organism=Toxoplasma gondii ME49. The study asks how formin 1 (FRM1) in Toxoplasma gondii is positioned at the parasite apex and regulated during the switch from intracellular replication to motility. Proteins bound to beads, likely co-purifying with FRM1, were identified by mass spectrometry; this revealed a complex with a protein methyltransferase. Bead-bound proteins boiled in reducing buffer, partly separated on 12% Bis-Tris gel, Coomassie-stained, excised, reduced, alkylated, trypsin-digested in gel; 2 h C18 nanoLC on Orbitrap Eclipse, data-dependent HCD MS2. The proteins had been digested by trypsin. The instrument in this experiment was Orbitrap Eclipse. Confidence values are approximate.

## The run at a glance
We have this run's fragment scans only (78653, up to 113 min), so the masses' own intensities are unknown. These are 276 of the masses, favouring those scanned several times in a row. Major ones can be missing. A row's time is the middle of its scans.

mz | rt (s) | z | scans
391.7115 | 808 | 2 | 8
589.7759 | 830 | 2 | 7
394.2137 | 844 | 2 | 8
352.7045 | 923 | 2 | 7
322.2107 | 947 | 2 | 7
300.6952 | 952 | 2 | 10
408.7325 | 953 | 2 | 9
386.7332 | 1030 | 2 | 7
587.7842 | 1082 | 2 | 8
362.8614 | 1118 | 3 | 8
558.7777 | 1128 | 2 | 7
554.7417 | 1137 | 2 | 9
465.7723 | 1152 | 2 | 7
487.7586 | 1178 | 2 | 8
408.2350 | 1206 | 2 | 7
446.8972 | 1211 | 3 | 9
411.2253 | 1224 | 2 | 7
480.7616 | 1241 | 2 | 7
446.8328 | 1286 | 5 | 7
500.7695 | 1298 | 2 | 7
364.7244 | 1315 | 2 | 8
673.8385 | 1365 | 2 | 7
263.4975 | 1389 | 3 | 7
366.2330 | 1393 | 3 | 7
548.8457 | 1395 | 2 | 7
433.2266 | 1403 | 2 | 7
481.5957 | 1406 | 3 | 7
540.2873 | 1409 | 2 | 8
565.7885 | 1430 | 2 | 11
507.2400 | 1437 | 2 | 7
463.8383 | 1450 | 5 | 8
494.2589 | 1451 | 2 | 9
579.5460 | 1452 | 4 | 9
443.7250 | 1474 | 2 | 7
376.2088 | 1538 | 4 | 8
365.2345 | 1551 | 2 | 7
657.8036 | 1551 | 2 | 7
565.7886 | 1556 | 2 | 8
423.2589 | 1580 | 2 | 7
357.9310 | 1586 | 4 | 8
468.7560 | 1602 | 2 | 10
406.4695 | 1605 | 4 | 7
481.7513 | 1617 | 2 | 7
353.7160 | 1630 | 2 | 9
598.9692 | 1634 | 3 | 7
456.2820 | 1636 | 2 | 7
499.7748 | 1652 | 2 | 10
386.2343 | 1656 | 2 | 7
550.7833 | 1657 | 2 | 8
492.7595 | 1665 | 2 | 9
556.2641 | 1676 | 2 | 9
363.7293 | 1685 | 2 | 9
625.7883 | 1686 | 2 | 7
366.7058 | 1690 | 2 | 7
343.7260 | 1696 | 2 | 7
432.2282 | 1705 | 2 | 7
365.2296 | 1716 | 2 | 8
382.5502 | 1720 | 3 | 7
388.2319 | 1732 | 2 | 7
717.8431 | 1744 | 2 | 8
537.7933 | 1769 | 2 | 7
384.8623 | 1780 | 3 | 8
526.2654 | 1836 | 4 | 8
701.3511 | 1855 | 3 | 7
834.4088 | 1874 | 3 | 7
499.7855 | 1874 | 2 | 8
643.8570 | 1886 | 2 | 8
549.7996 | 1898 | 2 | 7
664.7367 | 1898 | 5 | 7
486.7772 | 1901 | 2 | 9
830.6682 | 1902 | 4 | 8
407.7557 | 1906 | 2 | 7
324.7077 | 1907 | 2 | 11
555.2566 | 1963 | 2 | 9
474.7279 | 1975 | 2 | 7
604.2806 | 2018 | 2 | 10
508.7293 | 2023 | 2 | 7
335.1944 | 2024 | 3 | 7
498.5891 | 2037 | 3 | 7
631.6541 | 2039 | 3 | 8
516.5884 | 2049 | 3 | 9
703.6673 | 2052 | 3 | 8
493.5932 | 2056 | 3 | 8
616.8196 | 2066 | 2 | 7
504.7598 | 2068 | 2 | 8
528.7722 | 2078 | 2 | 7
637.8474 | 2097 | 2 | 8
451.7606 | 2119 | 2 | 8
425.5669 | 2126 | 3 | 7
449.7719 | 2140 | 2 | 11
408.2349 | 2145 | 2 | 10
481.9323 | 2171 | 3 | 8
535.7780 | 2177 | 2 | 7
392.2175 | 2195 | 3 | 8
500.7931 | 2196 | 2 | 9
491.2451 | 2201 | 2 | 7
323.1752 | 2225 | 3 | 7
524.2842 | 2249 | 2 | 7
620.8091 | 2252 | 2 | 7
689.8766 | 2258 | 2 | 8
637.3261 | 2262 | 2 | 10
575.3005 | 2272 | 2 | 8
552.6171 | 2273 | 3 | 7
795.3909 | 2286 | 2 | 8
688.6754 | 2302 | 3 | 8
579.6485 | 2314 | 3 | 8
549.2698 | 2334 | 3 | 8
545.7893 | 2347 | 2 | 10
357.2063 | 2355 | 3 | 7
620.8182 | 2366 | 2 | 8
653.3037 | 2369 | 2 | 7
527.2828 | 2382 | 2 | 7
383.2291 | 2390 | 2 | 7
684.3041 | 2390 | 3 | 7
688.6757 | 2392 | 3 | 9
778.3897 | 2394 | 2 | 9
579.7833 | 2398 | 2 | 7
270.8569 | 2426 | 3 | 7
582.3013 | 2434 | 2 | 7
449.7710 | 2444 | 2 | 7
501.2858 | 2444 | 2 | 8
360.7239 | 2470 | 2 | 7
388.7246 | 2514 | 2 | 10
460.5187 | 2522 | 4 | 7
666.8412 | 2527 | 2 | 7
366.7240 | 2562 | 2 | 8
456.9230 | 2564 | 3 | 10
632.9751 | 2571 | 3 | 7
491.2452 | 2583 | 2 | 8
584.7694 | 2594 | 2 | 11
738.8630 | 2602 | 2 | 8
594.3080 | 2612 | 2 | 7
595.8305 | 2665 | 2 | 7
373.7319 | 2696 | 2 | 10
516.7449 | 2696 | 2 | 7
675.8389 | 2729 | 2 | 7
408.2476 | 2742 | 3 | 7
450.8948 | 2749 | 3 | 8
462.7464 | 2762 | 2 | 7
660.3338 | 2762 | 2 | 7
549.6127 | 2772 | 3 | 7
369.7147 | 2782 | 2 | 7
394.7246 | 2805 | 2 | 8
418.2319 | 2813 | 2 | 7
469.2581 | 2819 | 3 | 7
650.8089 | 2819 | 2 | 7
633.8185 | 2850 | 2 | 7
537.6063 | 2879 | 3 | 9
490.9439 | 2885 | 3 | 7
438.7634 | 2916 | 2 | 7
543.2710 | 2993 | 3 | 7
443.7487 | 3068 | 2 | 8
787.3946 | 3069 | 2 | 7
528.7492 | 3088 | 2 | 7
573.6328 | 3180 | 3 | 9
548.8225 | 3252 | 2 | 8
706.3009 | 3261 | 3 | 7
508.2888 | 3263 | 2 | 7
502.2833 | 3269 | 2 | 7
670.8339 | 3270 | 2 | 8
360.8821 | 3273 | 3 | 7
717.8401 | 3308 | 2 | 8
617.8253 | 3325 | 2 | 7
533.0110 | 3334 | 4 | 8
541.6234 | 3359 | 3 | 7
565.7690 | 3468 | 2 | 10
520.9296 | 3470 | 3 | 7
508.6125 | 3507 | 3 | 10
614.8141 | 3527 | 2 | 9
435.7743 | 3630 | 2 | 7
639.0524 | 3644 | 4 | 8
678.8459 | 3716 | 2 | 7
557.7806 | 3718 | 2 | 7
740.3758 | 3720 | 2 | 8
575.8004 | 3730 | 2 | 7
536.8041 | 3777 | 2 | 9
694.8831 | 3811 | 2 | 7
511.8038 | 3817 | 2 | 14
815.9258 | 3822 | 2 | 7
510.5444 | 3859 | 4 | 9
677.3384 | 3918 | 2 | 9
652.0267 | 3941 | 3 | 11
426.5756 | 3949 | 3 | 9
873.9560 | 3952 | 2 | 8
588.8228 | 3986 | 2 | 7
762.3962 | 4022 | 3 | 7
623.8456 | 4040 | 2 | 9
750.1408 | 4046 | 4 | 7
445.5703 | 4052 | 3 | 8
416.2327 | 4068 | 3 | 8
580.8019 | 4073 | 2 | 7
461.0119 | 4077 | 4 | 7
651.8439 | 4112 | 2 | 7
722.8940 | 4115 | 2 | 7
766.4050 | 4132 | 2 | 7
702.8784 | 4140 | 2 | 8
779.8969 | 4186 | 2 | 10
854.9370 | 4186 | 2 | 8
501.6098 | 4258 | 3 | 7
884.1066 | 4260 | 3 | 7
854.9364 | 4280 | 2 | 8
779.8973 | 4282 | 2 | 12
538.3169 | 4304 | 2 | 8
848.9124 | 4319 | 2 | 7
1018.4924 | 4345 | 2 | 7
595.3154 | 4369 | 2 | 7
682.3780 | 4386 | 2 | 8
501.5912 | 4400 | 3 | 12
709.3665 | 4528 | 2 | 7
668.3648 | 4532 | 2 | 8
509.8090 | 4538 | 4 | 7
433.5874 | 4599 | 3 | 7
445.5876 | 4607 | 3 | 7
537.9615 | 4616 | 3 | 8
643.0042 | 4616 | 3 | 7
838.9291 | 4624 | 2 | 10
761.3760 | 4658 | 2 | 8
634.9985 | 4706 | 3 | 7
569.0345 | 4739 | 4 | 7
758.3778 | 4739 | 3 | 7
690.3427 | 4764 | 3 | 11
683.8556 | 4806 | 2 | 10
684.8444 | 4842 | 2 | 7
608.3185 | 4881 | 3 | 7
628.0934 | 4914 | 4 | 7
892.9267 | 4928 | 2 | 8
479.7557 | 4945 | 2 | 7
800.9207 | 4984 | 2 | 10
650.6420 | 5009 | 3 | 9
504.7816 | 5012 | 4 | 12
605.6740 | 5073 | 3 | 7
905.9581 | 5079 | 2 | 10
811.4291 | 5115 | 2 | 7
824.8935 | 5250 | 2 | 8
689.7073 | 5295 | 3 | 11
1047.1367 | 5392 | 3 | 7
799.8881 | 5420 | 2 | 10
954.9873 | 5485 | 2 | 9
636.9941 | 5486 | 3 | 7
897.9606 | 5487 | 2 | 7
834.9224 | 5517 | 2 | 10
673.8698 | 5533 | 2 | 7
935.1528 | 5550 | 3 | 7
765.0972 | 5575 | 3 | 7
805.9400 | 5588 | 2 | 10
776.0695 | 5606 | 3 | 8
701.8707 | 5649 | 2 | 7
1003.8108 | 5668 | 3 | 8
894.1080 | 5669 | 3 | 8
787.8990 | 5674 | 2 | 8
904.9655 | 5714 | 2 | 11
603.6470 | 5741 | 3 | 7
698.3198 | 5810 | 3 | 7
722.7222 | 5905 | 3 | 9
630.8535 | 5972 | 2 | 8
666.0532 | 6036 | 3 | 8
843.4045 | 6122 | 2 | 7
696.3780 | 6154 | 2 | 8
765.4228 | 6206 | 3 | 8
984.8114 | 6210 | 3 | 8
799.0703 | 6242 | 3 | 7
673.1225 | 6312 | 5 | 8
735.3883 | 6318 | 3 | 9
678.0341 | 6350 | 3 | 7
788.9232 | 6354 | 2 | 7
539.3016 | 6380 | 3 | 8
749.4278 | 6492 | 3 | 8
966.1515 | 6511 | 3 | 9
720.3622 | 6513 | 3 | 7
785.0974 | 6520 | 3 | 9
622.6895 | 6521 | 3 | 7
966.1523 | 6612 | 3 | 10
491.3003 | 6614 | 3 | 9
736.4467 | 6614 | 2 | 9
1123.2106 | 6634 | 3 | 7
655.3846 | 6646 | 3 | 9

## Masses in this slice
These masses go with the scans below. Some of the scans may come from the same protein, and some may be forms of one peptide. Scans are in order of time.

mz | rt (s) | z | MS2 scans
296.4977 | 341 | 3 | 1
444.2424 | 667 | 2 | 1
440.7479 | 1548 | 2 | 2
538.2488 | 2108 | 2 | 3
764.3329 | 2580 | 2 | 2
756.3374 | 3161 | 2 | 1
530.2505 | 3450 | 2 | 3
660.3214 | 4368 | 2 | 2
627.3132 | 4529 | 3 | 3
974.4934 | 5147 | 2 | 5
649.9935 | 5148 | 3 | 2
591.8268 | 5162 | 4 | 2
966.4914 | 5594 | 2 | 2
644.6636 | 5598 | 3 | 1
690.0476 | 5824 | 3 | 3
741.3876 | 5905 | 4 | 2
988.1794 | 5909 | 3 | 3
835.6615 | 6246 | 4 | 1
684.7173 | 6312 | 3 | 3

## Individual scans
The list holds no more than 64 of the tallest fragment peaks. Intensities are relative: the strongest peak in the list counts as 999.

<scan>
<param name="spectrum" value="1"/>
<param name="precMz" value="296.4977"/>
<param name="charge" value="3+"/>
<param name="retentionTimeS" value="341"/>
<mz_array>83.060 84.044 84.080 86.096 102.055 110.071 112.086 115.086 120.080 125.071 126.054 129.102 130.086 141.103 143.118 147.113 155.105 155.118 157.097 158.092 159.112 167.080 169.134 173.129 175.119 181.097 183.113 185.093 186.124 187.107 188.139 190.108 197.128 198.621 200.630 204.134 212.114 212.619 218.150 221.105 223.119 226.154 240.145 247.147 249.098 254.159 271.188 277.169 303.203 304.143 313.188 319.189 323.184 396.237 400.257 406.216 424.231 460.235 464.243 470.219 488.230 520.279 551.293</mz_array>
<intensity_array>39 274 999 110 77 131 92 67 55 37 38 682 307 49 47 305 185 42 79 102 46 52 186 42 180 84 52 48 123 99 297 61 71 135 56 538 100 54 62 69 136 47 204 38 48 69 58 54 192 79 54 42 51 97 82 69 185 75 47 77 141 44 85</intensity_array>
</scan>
Interpretation: M(+15.99)RPSPVGK (prob. 99%)
From: Glutathione s-transferase, n-terminal domain containing protein (TGME49_306030, A0A125YIG5)
Ions assigned:
84.080 imm(K-NH3)
112.086 imm(R-NH3)
129.102 y1-H2O
130.086 y1-NH3
147.113 y1
186.124 y2-H2O
187.107 y2-NH3
200.630 y4++
204.134 y2
240.145 b2-CH4SO
303.203 y3
304.143 b2
400.257 y4
424.231 b4-CH4SO
460.235 a4
470.219 b4-H2O
488.230 b4

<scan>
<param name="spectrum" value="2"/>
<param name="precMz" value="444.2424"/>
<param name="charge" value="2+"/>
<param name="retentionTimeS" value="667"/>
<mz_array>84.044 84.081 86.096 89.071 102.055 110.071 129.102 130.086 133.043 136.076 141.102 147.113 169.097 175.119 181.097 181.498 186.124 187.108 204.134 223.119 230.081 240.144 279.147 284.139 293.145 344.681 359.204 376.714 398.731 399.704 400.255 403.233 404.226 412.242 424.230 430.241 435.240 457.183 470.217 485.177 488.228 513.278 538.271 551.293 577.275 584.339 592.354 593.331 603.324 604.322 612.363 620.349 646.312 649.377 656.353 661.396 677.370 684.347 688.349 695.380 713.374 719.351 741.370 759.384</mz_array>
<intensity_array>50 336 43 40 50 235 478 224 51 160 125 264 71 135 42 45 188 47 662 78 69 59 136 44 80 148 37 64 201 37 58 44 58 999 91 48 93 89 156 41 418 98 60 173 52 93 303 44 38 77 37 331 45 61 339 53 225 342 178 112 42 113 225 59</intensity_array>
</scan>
The same neutral mass as scan 1, at another charge, but 5 min later. The peaks in common include scan 1's b4, y1, y2 and y4.
Interpretation: M(+15.99)RPSPVGK (prob. 99%)
From: Glutathione s-transferase, n-terminal domain containing protein (TGME49_306030, A0A125YIG5)
Ions assigned:
84.081 imm(K-NH3)
129.102 y1-H2O
130.086 y1-NH3
147.113 y1
186.124 y2-H2O
187.108 y2-NH3
204.134 y2
240.144 b2-CH4SO
284.139 b5-H2O++
293.145 b5++
400.255 y4
412.242 precursor-CH4SO++
424.230 b4-CH4SO
435.240 precursor-H2O++
470.217 b4-H2O
488.228 b4
584.339 y6
620.349 b6-CH4SO
656.353 a6
677.370 b7-CH4SO
684.347 b6
713.374 a7
741.370 b7

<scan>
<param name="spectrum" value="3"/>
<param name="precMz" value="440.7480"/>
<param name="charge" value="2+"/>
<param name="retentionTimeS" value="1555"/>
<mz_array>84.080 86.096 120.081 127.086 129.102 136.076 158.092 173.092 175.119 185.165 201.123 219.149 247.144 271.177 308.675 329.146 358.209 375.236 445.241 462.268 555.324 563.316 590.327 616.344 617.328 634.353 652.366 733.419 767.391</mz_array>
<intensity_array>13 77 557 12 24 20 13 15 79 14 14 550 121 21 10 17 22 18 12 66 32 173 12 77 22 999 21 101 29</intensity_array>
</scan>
Interpretation: FVATSSIR (prob. 99%)
From: Dense granule protein GRA12 (TGME49_275860, S8GJ92)
Ions assigned:
86.096 imm(L/I)
120.081 imm(F)
158.092 y1-NH3
173.092 internal AT
175.119 y1
201.123 internal SI
219.149 a2
247.144 b2
271.177 y2-NH3
308.675 y6-H2O++
358.209 y3-NH3
375.236 y3
445.241 y4-NH3
462.268 y4
563.316 y5
616.344 y6-H2O
617.328 y6-NH3
634.353 y6
733.419 y7

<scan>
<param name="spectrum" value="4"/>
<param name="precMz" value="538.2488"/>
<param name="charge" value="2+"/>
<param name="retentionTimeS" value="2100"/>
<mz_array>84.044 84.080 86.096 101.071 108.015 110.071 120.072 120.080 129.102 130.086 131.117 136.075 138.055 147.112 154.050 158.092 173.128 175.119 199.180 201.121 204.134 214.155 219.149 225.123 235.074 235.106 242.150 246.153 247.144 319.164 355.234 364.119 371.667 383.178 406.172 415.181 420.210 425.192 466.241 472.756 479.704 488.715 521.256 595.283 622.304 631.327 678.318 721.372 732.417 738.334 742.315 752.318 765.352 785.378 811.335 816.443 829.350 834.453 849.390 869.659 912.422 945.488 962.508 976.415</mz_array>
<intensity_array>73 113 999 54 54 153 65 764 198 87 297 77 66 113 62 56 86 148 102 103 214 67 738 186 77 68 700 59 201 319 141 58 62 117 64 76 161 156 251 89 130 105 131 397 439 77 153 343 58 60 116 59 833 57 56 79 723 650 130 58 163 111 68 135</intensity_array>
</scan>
Interpretation: VFSM(+15.99)EFSGR (prob. 99%)
From: Dense granule protein GRA12 (TGME49_275860, S8GJ92)
Ions assigned:
84.044 imm(E-H2O)
120.080 imm(F)
158.092 y1-NH3
175.119 y1
219.149 a2
247.144 b2
364.119 internal SM(+15.99)E
371.667 y6++
383.178 y7-CH4SO++
406.172 y7-H2O++
415.181 y7++
466.241 y4
479.704 y8-H2O++
488.715 y8++
595.283 y5
678.318 y6-CH4SO
742.315 y6
765.352 y7-CH4SO
811.335 y7-H2O
829.350 y7
912.422 y8-CH4SO
976.415 y8

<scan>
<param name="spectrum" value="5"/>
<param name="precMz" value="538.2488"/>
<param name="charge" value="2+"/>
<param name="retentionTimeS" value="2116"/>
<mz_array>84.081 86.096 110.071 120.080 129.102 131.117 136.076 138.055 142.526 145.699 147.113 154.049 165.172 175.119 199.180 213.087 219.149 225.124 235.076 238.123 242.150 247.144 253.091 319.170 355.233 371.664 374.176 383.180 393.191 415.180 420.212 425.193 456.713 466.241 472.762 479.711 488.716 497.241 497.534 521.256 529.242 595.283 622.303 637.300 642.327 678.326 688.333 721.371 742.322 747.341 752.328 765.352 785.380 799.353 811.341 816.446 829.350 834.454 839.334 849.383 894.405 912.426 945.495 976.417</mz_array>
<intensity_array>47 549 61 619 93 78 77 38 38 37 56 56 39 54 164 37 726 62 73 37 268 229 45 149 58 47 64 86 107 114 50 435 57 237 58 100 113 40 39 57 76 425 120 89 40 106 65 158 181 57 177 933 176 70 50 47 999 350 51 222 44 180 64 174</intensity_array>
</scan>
The same precursor as scan 4 and at about the same time. Recurring here: scan 4's y4, y5, y6, y6++, y7, y7++, y8 and y8++.
Interpretation: VFSM(+15.99)EFSGR (prob. 99%)
From: Dense granule protein GRA12 (TGME49_275860, S8GJ92)
Ions assigned:
120.080 imm(F)
175.119 y1
219.149 a2
235.076 internal SM(+15.99)
247.144 b2
319.170 y3
371.664 y6++
383.180 y7-CH4SO++
415.180 y7++
456.713 y8-CH4SO++
466.241 y4
479.711 y8-H2O++
488.716 y8++
529.242 precursor-H2O++
595.283 y5
742.322 y6
765.352 y7-CH4SO
811.341 y7-H2O
829.350 y7
912.426 y8-CH4SO
976.417 y8

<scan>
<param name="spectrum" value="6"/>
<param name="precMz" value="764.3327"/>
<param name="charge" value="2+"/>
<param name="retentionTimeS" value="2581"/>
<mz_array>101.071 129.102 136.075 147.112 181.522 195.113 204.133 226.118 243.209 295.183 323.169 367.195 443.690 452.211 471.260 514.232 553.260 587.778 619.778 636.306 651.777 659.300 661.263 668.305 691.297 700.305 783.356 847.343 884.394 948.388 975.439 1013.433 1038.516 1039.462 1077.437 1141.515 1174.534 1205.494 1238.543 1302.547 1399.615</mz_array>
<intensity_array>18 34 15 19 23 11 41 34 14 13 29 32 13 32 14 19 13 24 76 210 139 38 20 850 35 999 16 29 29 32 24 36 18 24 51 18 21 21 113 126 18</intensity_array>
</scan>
Interpretation: GAPPQETWM(+15.99)M(+15.99)YGK (prob. 99%)
From: Glutathione s-transferase, n-terminal domain containing protein (TGME49_306030, A0A125YIG5)
Ions assigned:
101.071 a2
129.102 y1-H2O
136.075 imm(Y)
147.112 y1
195.113 internal PP
204.133 y2
226.118 b3
323.169 b4
367.195 y3
452.211 internal PPQE
514.232 y4
553.260 internal PPQET
619.778 y10-CH4SO++
651.777 y10++
661.263 y5
668.305 y11-CH4SO++
691.297 y11-H2O++
700.305 y11++
847.343 y6
884.394 y7-CH4SO
948.388 y7
1013.433 y8-CH4SO
1077.437 y8
1205.494 y9
1238.543 y10-CH4SO
1302.547 y10
1399.615 y11

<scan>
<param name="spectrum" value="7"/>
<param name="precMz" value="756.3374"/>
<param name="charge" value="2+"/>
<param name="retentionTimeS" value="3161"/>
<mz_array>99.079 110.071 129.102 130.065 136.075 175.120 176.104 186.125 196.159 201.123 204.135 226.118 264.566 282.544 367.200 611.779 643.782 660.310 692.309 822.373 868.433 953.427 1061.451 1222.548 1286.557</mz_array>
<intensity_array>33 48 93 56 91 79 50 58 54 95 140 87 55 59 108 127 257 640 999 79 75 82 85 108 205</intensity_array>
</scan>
Relative to scan 6, this peptide measures about 15.99 Da lighter. Shared peaks include scan 6's b3, y2 and y3. Shifted by that mass, divided by the ion's charge: scan 6's y8 to 1061.451, y10 to 1286.557, y10++ to 643.782, y11++ to 692.309.
Interpretation: GAPPQETWM(+15.99)MYGK (prob. 55%); GAPPQETWMM(+15.99)YGK (prob. 30%)
From: Glutathione s-transferase, n-terminal domain containing protein (TGME49_306030, A0A125YIG5)
Ions assigned (first sequence):
129.102 y1-H2O
136.075 imm(Y)
186.125 y2-H2O
204.135 y2
226.118 b3
367.200 y3
611.779 y10-CH4SO++
643.782 y10++
660.310 y11-CH4SO++
692.309 y11++
1061.451 y8
1286.557 y10

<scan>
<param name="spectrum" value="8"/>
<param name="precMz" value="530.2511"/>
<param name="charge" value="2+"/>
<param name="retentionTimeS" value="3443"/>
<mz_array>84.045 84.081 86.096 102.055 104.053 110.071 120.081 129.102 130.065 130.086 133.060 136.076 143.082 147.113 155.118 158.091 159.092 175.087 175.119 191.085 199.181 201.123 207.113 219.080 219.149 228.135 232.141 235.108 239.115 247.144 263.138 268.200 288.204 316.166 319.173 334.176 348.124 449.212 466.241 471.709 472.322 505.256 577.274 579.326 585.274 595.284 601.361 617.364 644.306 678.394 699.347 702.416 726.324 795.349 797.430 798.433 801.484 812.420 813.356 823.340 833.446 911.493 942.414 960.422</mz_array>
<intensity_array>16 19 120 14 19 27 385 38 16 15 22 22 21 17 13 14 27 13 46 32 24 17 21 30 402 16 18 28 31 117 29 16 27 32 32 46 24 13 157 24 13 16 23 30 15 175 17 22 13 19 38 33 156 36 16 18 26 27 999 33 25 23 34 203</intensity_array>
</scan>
Against scan 4, this peptide measures about 16.00 Da lighter. The peaks in common include that scan's b2, y1, y4 and y5. Moved by the same mass: that scan's y6 to 726.324, y7 to 813.356, y8 to 960.422.
Interpretation: VFSMEFSGR (prob. 99%)
From: Dense granule protein GRA12 (TGME49_275860, S8GJ92)
Ions assigned:
84.045 imm(E-H2O)
102.055 imm(E)
104.053 imm(M)
120.081 imm(F)
158.091 y1-NH3
175.119 y1
191.085 internal SM-CO
207.113 internal FS-CO
219.080 internal SM
219.149 a2
232.141 y2
235.108 internal FS
247.144 b2
316.166 b3-H2O
319.173 y3
334.176 b3
348.124 internal SME
449.212 y4-NH3
466.241 y4
471.709 y8-H2O++
577.274 y5-H2O
595.284 y5
726.324 y6
795.349 y7-H2O
813.356 y7
942.414 y8-H2O
960.422 y8

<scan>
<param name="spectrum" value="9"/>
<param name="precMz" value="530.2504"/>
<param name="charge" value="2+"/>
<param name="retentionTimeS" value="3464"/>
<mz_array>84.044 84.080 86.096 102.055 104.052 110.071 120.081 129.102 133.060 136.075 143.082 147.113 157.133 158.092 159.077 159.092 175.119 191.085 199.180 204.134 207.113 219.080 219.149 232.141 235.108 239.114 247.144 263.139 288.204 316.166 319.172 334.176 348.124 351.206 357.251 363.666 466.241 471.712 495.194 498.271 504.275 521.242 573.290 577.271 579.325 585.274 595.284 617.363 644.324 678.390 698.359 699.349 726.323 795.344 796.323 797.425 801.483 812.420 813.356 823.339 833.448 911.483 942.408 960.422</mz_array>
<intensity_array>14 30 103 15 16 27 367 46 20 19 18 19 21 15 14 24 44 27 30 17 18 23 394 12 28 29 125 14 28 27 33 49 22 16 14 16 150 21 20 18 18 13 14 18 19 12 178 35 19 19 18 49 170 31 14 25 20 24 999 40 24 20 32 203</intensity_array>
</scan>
Same precursor as scan 8 and at about the same time. Shared peaks include scan 8's y1, y2, y3, y4, y5, y6, y7 and y8.
Interpretation: VFSMEFSGR (prob. 99%)
From: Dense granule protein GRA12 (TGME49_275860, S8GJ92)
Ions assigned:
84.044 imm(E-H2O)
102.055 imm(E)
104.052 imm(M)
120.081 imm(F)
158.092 y1-NH3
175.119 y1
191.085 internal SM-CO
207.113 internal FS-CO
219.080 internal SM
219.149 a2
232.141 y2
235.108 internal FS
247.144 b2
316.166 b3-H2O
319.172 y3
334.176 b3
348.124 internal SME
363.666 y6++
466.241 y4
471.712 y8-H2O++
495.194 internal FSME
521.242 precursor-H2O++
577.271 y5-H2O
595.284 y5
726.323 y6
795.344 y7-H2O
796.323 y7-NH3
813.356 y7
942.408 y8-H2O
960.422 y8

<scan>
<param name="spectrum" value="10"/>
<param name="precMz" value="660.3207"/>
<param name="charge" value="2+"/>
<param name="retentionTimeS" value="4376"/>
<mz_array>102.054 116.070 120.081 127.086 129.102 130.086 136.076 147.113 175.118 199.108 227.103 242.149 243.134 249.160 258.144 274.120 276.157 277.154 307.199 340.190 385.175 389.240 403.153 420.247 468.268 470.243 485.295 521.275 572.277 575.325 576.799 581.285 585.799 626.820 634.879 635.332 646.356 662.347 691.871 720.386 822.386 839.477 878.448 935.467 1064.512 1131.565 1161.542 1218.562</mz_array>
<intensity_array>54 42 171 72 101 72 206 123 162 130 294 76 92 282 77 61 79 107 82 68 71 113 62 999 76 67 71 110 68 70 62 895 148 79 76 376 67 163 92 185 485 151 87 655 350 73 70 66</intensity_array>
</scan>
Interpretation: TGPELC(+57.02)SWLEK (prob. 99%)
From: Dense granule protein GRA12 (TGME49_275860, S8GJ92)
Ions assigned:
102.054 imm(E)
129.102 y1-H2O
130.086 y1-NH3
147.113 y1
199.108 internal PE-CO
227.103 internal PE
243.134 internal EL
258.144 y2-H2O
274.120 internal SW
276.157 y2
340.190 internal PEL
385.175 b4
389.240 y3
572.277 y9-H2O++
575.325 y4
581.285 y9++
662.347 y5
822.386 y6
935.467 y7
1064.512 y8
1161.542 y9
1218.562 y10

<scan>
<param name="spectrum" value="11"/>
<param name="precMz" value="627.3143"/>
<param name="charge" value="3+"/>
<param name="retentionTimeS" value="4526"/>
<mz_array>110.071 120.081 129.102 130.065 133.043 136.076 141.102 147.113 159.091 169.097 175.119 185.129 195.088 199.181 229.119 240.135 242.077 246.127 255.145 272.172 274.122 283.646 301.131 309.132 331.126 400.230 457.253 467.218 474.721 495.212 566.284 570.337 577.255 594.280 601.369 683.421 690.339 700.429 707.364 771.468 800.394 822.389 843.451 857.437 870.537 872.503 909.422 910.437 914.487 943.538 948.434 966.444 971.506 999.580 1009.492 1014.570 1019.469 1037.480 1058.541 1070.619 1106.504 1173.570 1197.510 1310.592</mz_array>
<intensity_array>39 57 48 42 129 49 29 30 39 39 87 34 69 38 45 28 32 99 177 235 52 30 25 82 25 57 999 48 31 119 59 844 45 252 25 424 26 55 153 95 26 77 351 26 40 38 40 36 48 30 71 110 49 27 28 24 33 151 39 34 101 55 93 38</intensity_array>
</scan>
Interpretation: GHNWVIDSGAC(+57.02)LLGQPR (prob. 99%)
From: Dense granule protein GRA12 (TGME49_275860, S8GJ92)
Ions assigned:
110.071 imm(H)
133.043 imm(C(cam))
159.091 imm(W)
175.119 y1
195.088 b2
229.119 internal ID
246.127 internal C(+57.02)L-CO
255.145 y2-NH3
272.172 y2
274.122 internal C(+57.02)L
301.131 internal NW
309.132 b3
331.126 internal DSGA
400.230 y3
457.253 y4
467.218 a4
474.721 b9-H2O++
495.212 b4
566.284 a5
570.337 y5
577.255 b5-NH3
594.280 b5
683.421 y6
690.339 b6-NH3
707.364 b6
822.389 b7
843.451 y7
909.422 b8
914.487 y8
948.434 b9-H2O
966.444 b9
971.506 y9
1009.492 a10
1019.469 b10-H2O
1037.480 b10
1058.541 y10
1173.570 y11
1197.510 b11
1310.592 b12

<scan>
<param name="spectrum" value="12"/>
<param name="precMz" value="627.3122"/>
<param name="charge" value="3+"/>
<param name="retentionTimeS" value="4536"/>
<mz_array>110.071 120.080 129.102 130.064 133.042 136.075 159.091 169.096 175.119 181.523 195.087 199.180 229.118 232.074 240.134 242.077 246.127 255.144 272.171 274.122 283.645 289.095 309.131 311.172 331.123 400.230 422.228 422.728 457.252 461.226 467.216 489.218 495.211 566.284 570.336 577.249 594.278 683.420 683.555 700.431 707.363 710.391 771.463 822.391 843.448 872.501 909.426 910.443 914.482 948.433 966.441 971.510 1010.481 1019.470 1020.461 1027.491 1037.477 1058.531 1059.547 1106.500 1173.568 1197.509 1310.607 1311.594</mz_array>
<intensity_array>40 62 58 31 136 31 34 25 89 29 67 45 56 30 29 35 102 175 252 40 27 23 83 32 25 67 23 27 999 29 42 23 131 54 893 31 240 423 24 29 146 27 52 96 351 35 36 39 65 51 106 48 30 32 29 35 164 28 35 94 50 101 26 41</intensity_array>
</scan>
The same precursor as scan 11 and at about the same time. Recurring here: scan 11's y4, y5, y6, y7, y8, y9, y10 and y11.
Interpretation: GHNWVIDSGAC(+57.02)LLGQPR (prob. 99%)
From: Dense granule protein GRA12 (TGME49_275860, S8GJ92)
Ions assigned:
110.071 imm(H)
133.042 imm(C(cam))
159.091 imm(W)
175.119 y1
195.087 b2
229.118 internal ID
232.074 internal AC(+57.02)
246.127 internal C(+57.02)L-CO
255.144 y2-NH3
272.171 y2
274.122 internal C(+57.02)L
289.095 internal GAC(+57.02)
309.131 b3
331.123 internal DSGA
400.230 y3
422.228 y7++
457.252 y4
467.216 a4
495.211 b4
566.284 a5
570.336 y5
577.249 b5-NH3
594.278 b5
683.420 y6
707.363 b6
822.391 b7
843.448 y7
909.426 b8
914.482 y8
948.433 b9-H2O
966.441 b9
971.510 y9
1019.470 b10-H2O
1020.461 b10-NH3
1037.477 b10
1058.531 y10
1173.568 y11
1197.509 b11
1310.607 b12

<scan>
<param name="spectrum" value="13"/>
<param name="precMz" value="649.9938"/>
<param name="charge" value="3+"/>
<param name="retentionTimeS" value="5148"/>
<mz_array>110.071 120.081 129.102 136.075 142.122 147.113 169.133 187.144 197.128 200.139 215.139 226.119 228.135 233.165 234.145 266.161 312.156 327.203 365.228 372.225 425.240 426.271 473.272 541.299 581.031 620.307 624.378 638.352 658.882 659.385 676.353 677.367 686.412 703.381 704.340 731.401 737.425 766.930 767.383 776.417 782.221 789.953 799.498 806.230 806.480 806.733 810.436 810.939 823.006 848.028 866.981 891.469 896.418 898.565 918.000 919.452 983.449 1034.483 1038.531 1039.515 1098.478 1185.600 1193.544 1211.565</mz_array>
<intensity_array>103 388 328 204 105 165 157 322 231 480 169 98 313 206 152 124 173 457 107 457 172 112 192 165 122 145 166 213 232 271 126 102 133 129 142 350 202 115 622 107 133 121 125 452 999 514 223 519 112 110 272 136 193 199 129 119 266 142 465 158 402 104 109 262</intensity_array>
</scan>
Interpretation: NLVVDPVLDSEFM(+15.99)TPQK (prob. 99%)
From: Dense granule protein GRA12 (TGME49_275860, S8GJ92)
Ions assigned:
120.081 imm(F)
129.102 y1-H2O
147.113 y1
200.139 a2
228.135 b2
312.156 internal VDP
327.203 b3
372.225 y3
425.240 internal DPVL
426.271 b4
473.272 y4
541.299 b5
620.307 y5
638.352 b6
703.381 y6-CH4SO
704.340 y12++
737.425 b7
767.383 y6
896.418 y7
919.452 y8-CH4SO
983.449 y8
1034.483 y9-CH4SO
1098.478 y9
1193.544 y10-H2O
1211.565 y10

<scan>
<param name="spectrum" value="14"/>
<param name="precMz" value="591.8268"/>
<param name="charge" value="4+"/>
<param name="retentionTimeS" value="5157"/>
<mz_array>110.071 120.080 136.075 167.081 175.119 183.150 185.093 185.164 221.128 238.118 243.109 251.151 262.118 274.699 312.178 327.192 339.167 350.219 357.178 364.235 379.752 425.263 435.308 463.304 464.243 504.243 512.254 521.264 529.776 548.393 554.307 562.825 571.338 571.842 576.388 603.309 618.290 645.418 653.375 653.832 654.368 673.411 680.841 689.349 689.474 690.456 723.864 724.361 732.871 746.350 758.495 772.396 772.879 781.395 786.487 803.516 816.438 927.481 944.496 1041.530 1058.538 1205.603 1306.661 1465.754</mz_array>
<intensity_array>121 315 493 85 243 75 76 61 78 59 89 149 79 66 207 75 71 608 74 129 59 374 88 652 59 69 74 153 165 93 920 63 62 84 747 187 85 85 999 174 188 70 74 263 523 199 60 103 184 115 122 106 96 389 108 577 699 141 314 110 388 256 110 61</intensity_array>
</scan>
Interpretation: LVHILLNPSATFNQYVELHR (prob. 99%)
From: Dense granule protein GRA12 (TGME49_275860, S8GJ92)
Ions assigned:
110.071 imm(H)
120.080 imm(F)
136.075 imm(Y)
167.081 internal PS-H2O
175.119 y1
185.093 internal PS
185.164 a2
243.109 internal NQ
251.151 internal HI
262.118 internal FN
312.178 y2
327.192 y5++
350.219 b3
357.178 internal PSAT
364.235 internal HIL
425.263 y3
435.308 a4
463.304 b4
464.243 y7-NH3++
521.264 y13+++
529.776 y8++
548.393 a5
554.307 y4
571.338 b11-H2O++
571.842 b11-H2O++ isotope
576.388 b5
603.309 y9++
618.290 internal PSATFN
653.375 y5
653.832 y10++
680.841 y11-NH3++
689.349 y11++
689.474 b6
723.864 y12-H2O++
724.361 y12-H2O++ isotope
732.871 y12++
772.879 y13-NH3++
781.395 y13++
786.487 b7-NH3
803.516 b7
816.438 y6
944.496 y7
1058.538 y8
1205.603 y9
1306.661 y10

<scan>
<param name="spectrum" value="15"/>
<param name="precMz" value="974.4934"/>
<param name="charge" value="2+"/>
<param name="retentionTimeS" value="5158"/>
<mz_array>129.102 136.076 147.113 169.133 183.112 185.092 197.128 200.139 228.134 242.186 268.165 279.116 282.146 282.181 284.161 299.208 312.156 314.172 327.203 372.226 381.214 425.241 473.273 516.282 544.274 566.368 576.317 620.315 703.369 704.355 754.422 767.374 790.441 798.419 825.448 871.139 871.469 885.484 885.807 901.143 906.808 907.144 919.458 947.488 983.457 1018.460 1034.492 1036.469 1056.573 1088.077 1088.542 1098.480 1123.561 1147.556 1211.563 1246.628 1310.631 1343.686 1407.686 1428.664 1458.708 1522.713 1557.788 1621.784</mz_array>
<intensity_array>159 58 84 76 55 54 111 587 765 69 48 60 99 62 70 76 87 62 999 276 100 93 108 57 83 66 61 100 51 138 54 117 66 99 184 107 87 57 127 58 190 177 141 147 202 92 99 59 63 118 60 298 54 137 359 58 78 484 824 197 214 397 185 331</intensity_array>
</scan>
Same neutral mass as scan 13, at another charge and at about the same time. Recurring here: that scan's y1, y3, y4, y5, y6, y8, y9 and y10.
Interpretation: NLVVDPVLDSEFM(+15.99)TPQK (prob. 99%)
From: Dense granule protein GRA12 (TGME49_275860, S8GJ92)
Ions assigned:
129.102 y1-H2O
147.113 y1
169.133 internal PV-CO
197.128 internal PV
200.139 a2
228.134 b2
299.208 a3
312.156 internal VDP
314.172 internal VVD
327.203 b3
372.226 y3
425.241 internal DPVL
473.273 y4
620.315 y5
767.374 y6
919.458 y8-CH4SO
983.457 y8
1098.480 y9
1211.563 y10
1246.628 y11-CH4SO
1310.631 y11
1343.686 y12-CH4SO
1407.686 y12
1458.708 y13-CH4SO
1522.713 y13
1557.788 y14-CH4SO
1621.784 y14

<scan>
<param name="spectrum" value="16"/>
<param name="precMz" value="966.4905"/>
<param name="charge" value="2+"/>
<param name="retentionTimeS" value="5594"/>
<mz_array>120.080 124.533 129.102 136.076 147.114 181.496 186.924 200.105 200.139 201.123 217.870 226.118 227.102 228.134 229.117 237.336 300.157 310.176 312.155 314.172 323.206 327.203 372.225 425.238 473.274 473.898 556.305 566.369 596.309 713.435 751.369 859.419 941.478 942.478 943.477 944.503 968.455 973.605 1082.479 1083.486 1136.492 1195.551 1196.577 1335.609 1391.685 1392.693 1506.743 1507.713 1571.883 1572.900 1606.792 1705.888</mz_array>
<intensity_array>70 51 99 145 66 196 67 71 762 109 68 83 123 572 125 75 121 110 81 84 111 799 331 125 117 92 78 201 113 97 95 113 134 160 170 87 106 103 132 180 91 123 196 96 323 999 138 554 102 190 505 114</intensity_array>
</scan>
Compared with scan 13, the neutral mass is about 15.99 Da lighter. The peaks in common include that scan's b2, b3, y1, y3 and y4. Moved by the same mass: that scan's y9 to 1082.479, y10 to 1195.551.
Interpretation: NLVVDPVLDSEFMTPQK (prob. 99%)
From: Dense granule protein GRA12 (TGME49_275860, S8GJ92)
Ions assigned:
120.080 imm(F)
129.102 y1-H2O
147.114 y1
200.139 a2
228.134 b2
310.176 b3-NH3
312.155 internal VDP
314.172 internal VVD
327.203 b3
372.225 y3
425.238 internal DPVL
473.274 y4
751.369 y6
1082.479 y9
1195.551 y10
1391.685 y12
1506.743 y13

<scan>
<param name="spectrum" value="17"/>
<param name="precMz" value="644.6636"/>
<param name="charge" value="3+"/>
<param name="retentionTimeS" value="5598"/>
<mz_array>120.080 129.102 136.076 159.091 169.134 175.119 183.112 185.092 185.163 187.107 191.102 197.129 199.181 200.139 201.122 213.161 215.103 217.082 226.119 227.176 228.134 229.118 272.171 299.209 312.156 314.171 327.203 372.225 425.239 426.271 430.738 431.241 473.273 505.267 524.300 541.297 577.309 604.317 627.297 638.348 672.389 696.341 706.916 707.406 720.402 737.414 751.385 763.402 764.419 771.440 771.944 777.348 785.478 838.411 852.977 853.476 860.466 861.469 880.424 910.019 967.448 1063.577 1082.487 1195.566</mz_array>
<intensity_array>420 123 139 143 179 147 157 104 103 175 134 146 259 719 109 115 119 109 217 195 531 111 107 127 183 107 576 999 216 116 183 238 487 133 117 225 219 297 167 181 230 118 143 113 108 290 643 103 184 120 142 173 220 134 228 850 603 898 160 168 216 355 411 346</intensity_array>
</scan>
The same neutral mass as scan 16, in a different charge state and at about the same time. Shared peaks include that scan's b2, b3, y3, y4, y6, y9 and y10.
Interpretation: NLVVDPVLDSEFMTPQK (prob. 99%)
From: Dense granule protein GRA12 (TGME49_275860, S8GJ92)
Ions assigned:
120.080 imm(F)
129.102 y1-H2O
169.134 internal PV-CO
187.107 internal VD-CO
197.129 internal PV
200.139 a2
201.122 internal LD-CO
213.161 internal LV
215.103 internal VD
217.082 internal SE
226.119 internal PQ
228.134 b2
229.118 internal LD
299.209 a3
312.156 internal VDP
314.171 internal VVD
327.203 b3
372.225 y3
425.239 internal DPVL
426.271 b4
473.273 y4
541.297 b5
604.317 y5
638.348 b6
696.341 y12++
720.402 b7-NH3
737.414 b7
751.385 y6
880.424 y7
967.448 y8
1082.487 y9
1195.566 y10

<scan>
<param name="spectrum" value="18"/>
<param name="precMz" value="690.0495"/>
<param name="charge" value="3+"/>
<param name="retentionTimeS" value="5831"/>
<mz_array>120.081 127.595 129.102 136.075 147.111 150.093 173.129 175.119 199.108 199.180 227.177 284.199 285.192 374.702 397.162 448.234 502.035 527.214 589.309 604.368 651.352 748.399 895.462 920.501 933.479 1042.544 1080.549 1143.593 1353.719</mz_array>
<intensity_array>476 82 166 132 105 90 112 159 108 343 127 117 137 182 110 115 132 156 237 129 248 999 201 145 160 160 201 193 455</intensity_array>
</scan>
Interpretation: LLGM(+15.99)VGKPITFFPEFTVR (prob. 99%)
From: Dense granule protein GRA12 (TGME49_275860, S8GJ92)
Ions assigned:
120.081 imm(F)
175.119 y1
199.180 a2
227.177 b2
284.199 b3
285.192 internal VGK
374.702 y6++
448.234 y7++
651.352 y5
748.399 y6
895.462 y7
1042.544 y8
1143.593 y9
1353.719 y11

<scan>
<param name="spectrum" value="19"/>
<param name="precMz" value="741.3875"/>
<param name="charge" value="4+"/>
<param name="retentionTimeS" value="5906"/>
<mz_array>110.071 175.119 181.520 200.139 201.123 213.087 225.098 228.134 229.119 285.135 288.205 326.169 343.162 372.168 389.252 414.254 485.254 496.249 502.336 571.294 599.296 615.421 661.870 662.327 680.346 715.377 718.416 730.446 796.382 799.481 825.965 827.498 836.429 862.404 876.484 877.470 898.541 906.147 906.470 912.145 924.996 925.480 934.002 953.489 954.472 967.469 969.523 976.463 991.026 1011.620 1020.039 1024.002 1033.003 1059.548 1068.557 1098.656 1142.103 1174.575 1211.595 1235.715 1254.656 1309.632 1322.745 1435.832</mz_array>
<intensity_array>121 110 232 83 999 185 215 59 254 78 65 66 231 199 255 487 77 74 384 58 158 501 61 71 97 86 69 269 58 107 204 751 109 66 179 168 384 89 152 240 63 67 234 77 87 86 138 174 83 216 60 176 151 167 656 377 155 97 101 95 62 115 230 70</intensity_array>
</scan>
Interpretation: DLNISHFPTADTSQISHSLAPDILTLR (prob. 99%)
From: Dense granule protein GRA12 (TGME49_275860, S8GJ92)
Ions assigned:
110.071 imm(H)
175.119 y1
200.139 internal LN-CO
201.123 a2
213.087 internal PD
225.098 internal SH
228.134 internal LN
229.119 b2
285.135 internal HF
288.205 y2
326.169 internal PDI
343.162 b3
372.168 internal SHF
389.252 y3
414.254 y7++
485.254 internal ISHF
502.336 y4
615.421 y5
661.870 y12++
662.327 b6-H2O
680.346 b6
718.416 y13++
730.446 y6
825.965 y15++
827.498 y7
836.429 y23+++
876.484 y16++
898.541 y8
912.145 y25+++
924.996 y17-H2O++
925.480 y17-NH3++
934.002 y17++
967.469 b18-H2O++
969.523 y18++
976.463 b18++
1011.620 y9
1020.039 y19++
1024.002 b19-H2O++
1033.003 b19++
1068.557 y20++
1098.656 y10
1142.103 y21++
1174.575 b22++
1235.715 y11
1322.745 y12
1435.832 y13

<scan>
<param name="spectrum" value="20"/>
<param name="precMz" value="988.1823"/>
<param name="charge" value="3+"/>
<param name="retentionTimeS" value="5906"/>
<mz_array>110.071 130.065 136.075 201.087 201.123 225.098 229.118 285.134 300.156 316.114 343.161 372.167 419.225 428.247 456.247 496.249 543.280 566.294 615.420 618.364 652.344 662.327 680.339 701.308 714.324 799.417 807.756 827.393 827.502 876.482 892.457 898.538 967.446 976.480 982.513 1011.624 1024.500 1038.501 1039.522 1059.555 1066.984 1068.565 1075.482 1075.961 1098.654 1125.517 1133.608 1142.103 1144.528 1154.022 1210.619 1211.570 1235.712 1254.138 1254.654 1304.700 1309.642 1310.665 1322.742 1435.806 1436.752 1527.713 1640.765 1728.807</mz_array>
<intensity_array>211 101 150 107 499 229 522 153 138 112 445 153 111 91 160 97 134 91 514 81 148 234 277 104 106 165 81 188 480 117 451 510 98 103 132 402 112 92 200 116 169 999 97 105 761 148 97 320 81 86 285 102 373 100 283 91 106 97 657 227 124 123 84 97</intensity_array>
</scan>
The same neutral mass as scan 19, in a different charge state and at about the same time. Shared peaks include that scan's y9, y10, y11, y12, y13, y16++, y20++ and y21++.
Interpretation: DLNISHFPTADTSQISHSLAPDILTLR (prob. 99%)
From: Dense granule protein GRA12 (TGME49_275860, S8GJ92)
Ions assigned:
110.071 imm(H)
201.123 a2
225.098 internal SH
229.118 b2
285.134 internal HF
343.161 b3
372.167 internal SHF
456.247 b4
543.280 b5
615.420 y5
618.364 y11++
652.344 a6
662.327 b6-H2O
680.339 b6
827.393 b7
827.502 y7
876.482 y16++
898.538 y8
967.446 b18-H2O++
982.513 precursor-NH3+++
1011.624 y9
1024.500 b19-NH3++
1059.555 y20-H2O++
1068.565 y20++
1098.654 y10
1133.608 y21-NH3++
1142.103 y21++
1210.619 y22++
1211.570 b11
1235.712 y11
1254.138 y23++
1310.665 y24++
1322.742 y12
1435.806 y13
1527.713 b14
1640.765 b15

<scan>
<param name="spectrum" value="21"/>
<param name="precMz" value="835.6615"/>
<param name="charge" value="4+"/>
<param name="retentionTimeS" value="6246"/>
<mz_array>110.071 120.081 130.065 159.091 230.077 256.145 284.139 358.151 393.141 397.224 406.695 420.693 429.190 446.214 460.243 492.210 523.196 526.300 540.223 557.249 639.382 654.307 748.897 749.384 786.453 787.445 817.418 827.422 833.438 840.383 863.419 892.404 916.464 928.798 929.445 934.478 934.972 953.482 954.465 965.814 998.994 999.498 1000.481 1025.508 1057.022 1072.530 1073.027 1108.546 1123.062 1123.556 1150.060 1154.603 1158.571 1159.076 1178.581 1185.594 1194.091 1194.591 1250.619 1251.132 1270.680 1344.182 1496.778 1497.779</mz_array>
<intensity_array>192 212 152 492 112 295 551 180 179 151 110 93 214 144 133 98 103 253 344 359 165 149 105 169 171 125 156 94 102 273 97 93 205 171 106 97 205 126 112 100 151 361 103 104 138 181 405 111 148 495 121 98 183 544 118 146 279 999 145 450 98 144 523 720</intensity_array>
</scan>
Interpretation: WGNAQPWIAATFEYAHPEGAGGELFLHIEK (prob. 99%)
From: Dense granule protein GRA12 (TGME49_275860, S8GJ92)
Ions assigned:
110.071 imm(H)
120.081 imm(F)
159.091 imm(W)
358.151 b3
397.224 internal PWI
429.190 b4
526.300 y4
540.223 b5-NH3
557.249 b5
639.382 y5
654.307 b6
748.897 y14++
786.453 y6
817.418 y15++
840.383 b7
934.478 y17++
934.972 y17++ isotope
998.994 y18++
1072.530 y19++
1073.027 y19++ isotope
1123.062 y20++
1150.060 y21-NH3++
1158.571 y21++
1178.581 b11-H2O
1194.091 y22++
1250.619 y23++
1270.680 y12
1496.778 y14
1497.779 y14 isotope

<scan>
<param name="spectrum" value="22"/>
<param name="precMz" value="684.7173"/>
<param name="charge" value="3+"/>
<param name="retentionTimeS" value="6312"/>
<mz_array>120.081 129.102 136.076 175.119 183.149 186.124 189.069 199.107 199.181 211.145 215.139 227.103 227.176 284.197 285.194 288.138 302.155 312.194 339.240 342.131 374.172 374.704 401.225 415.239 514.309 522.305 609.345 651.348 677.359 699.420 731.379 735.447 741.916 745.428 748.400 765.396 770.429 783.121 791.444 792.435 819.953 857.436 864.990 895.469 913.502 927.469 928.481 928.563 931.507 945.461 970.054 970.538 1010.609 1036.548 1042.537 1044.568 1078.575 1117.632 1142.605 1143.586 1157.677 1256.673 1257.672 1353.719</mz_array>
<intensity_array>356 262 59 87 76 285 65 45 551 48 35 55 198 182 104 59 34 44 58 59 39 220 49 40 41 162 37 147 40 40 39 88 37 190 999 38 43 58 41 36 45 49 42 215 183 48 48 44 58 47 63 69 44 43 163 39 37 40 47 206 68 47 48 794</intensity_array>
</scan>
Against scan 18, the neutral mass is about 16.00 Da lighter. Shared peaks include that scan's y1, y5, y6, y6++, y7, y8, y9 and y11.
Interpretation: LLGMVGKPITFFPEFTVR (prob. 99%)
From: Dense granule protein GRA12 (TGME49_275860, S8GJ92)
Ions assigned:
120.081 imm(F)
175.119 y1
183.149 internal PI-CO
186.124 internal GK
189.069 internal GM
199.107 internal PE-CO
199.181 a2
211.145 internal PI
215.139 internal IT
227.103 internal PE
227.176 b2
284.197 b3
285.194 internal VGK
288.138 internal GMV
302.155 internal LGM
312.194 internal PIT
339.240 internal KPI
374.172 internal FPE
374.704 y6++
401.225 internal LGMV
415.239 b4
514.309 b5
522.305 y4
651.348 y5
677.359 y11++
699.420 b7
731.379 y6-NH3
748.400 y6
895.469 y7
1010.609 b10
1042.537 y8
1143.586 y9
1157.677 b11
1256.673 y10
1257.672 y10 isotope
1353.719 y11

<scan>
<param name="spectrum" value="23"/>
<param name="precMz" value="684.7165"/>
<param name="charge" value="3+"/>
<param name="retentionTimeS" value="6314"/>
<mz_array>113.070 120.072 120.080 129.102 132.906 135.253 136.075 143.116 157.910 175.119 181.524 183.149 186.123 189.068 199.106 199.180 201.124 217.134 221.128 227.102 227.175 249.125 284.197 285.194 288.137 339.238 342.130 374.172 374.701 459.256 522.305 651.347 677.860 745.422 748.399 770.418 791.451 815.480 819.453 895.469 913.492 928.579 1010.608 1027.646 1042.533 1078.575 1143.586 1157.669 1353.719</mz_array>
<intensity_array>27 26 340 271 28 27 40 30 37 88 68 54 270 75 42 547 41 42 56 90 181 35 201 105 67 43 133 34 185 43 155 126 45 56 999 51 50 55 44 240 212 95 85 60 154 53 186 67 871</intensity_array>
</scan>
The same precursor as scan 22 and at about the same time. The peaks in common include that scan's y4, y5, y6, y6++, y7, y8, y9 and y11.
Interpretation: LLGMVGKPITFFPEFTVR (prob. 99%)
From: Dense granule protein GRA12 (TGME49_275860, S8GJ92)
Ions assigned:
120.080 imm(F)
175.119 y1
186.123 internal GK
189.068 internal GM
199.106 internal PE-CO
199.180 a2
201.124 internal TV
221.128 internal TF-CO
227.102 internal PE
227.175 b2
249.125 internal TF
284.197 b3
285.194 internal VGK
288.137 internal GMV
339.238 internal KPI
374.172 internal FPE
374.701 y6++
522.305 y4
651.347 y5
748.399 y6
819.453 y14++
895.469 y7
913.492 y16++
1010.608 b10
1042.533 y8
1143.586 y9
1157.669 b11
1353.719 y11

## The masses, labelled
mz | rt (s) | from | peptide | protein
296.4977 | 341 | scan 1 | M(+15.99)RPSPVGK | Glutathione s-transferase, n-terminal domain containing protein (A0A125YIG5)
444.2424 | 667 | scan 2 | M(+15.99)RPSPVGK | Glutathione s-transferase, n-terminal domain containing protein (A0A125YIG5)
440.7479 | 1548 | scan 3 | FVATSSIR | Dense granule protein GRA12 (S8GJ92)
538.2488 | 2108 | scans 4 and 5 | VFSM(+15.99)EFSGR | Dense granule protein GRA12 (S8GJ92)
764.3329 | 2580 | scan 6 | GAPPQETWM(+15.99)M(+15.99)YGK | Glutathione s-transferase, n-terminal domain containing protein (A0A125YIG5)
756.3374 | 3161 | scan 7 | GAPPQETWM(+15.99)MYGK (site uncertain) | Glutathione s-transferase, n-terminal domain containing protein (A0A125YIG5)
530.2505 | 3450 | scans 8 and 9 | VFSMEFSGR | Dense granule protein GRA12 (S8GJ92)
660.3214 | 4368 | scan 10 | TGPELC(+57.02)SWLEK | Dense granule protein GRA12 (S8GJ92)
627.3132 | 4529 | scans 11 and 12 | GHNWVIDSGAC(+57.02)LLGQPR | Dense granule protein GRA12 (S8GJ92)
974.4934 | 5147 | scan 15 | NLVVDPVLDSEFM(+15.99)TPQK | Dense granule protein GRA12 (S8GJ92)
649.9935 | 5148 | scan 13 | NLVVDPVLDSEFM(+15.99)TPQK | Dense granule protein GRA12 (S8GJ92)
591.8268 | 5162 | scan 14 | LVHILLNPSATFNQYVELHR | Dense granule protein GRA12 (S8GJ92)
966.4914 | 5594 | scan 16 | NLVVDPVLDSEFMTPQK | Dense granule protein GRA12 (S8GJ92)
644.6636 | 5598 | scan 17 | NLVVDPVLDSEFMTPQK | Dense granule protein GRA12 (S8GJ92)
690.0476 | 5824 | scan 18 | LLGM(+15.99)VGKPITFFPEFTVR | Dense granule protein GRA12 (S8GJ92)
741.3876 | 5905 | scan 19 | DLNISHFPTADTSQISHSLAPDILTLR | Dense granule protein GRA12 (S8GJ92)
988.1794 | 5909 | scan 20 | DLNISHFPTADTSQISHSLAPDILTLR | Dense granule protein GRA12 (S8GJ92)
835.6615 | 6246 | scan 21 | WGNAQPWIAATFEYAHPEGAGGELFLHIEK | Dense granule protein GRA12 (S8GJ92)
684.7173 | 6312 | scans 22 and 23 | LLGMVGKPITFFPEFTVR | Dense granule protein GRA12 (S8GJ92)

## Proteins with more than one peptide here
- Scans 1, 2, 6 and 7: 2 peptides of Glutathione s-transferase, n-terminal domain containing protein (TGME49_306030, A0A125YIG5). These scans cover residues 257-264 and 316-328 of its 333 residues.
- Scans 3, 4, 5, 8, 9, 10, 11, 12, 13, 14, 15, 16, 17, 18, 19, 20, 21, 22 and 23: 9 peptides of Dense granule protein GRA12 (TGME49_275860, S8GJ92). These scans cover residues 55-88, 94-104, 132-149, 163-201, 205-224, 247-273 and 292-299 of its 383 residues.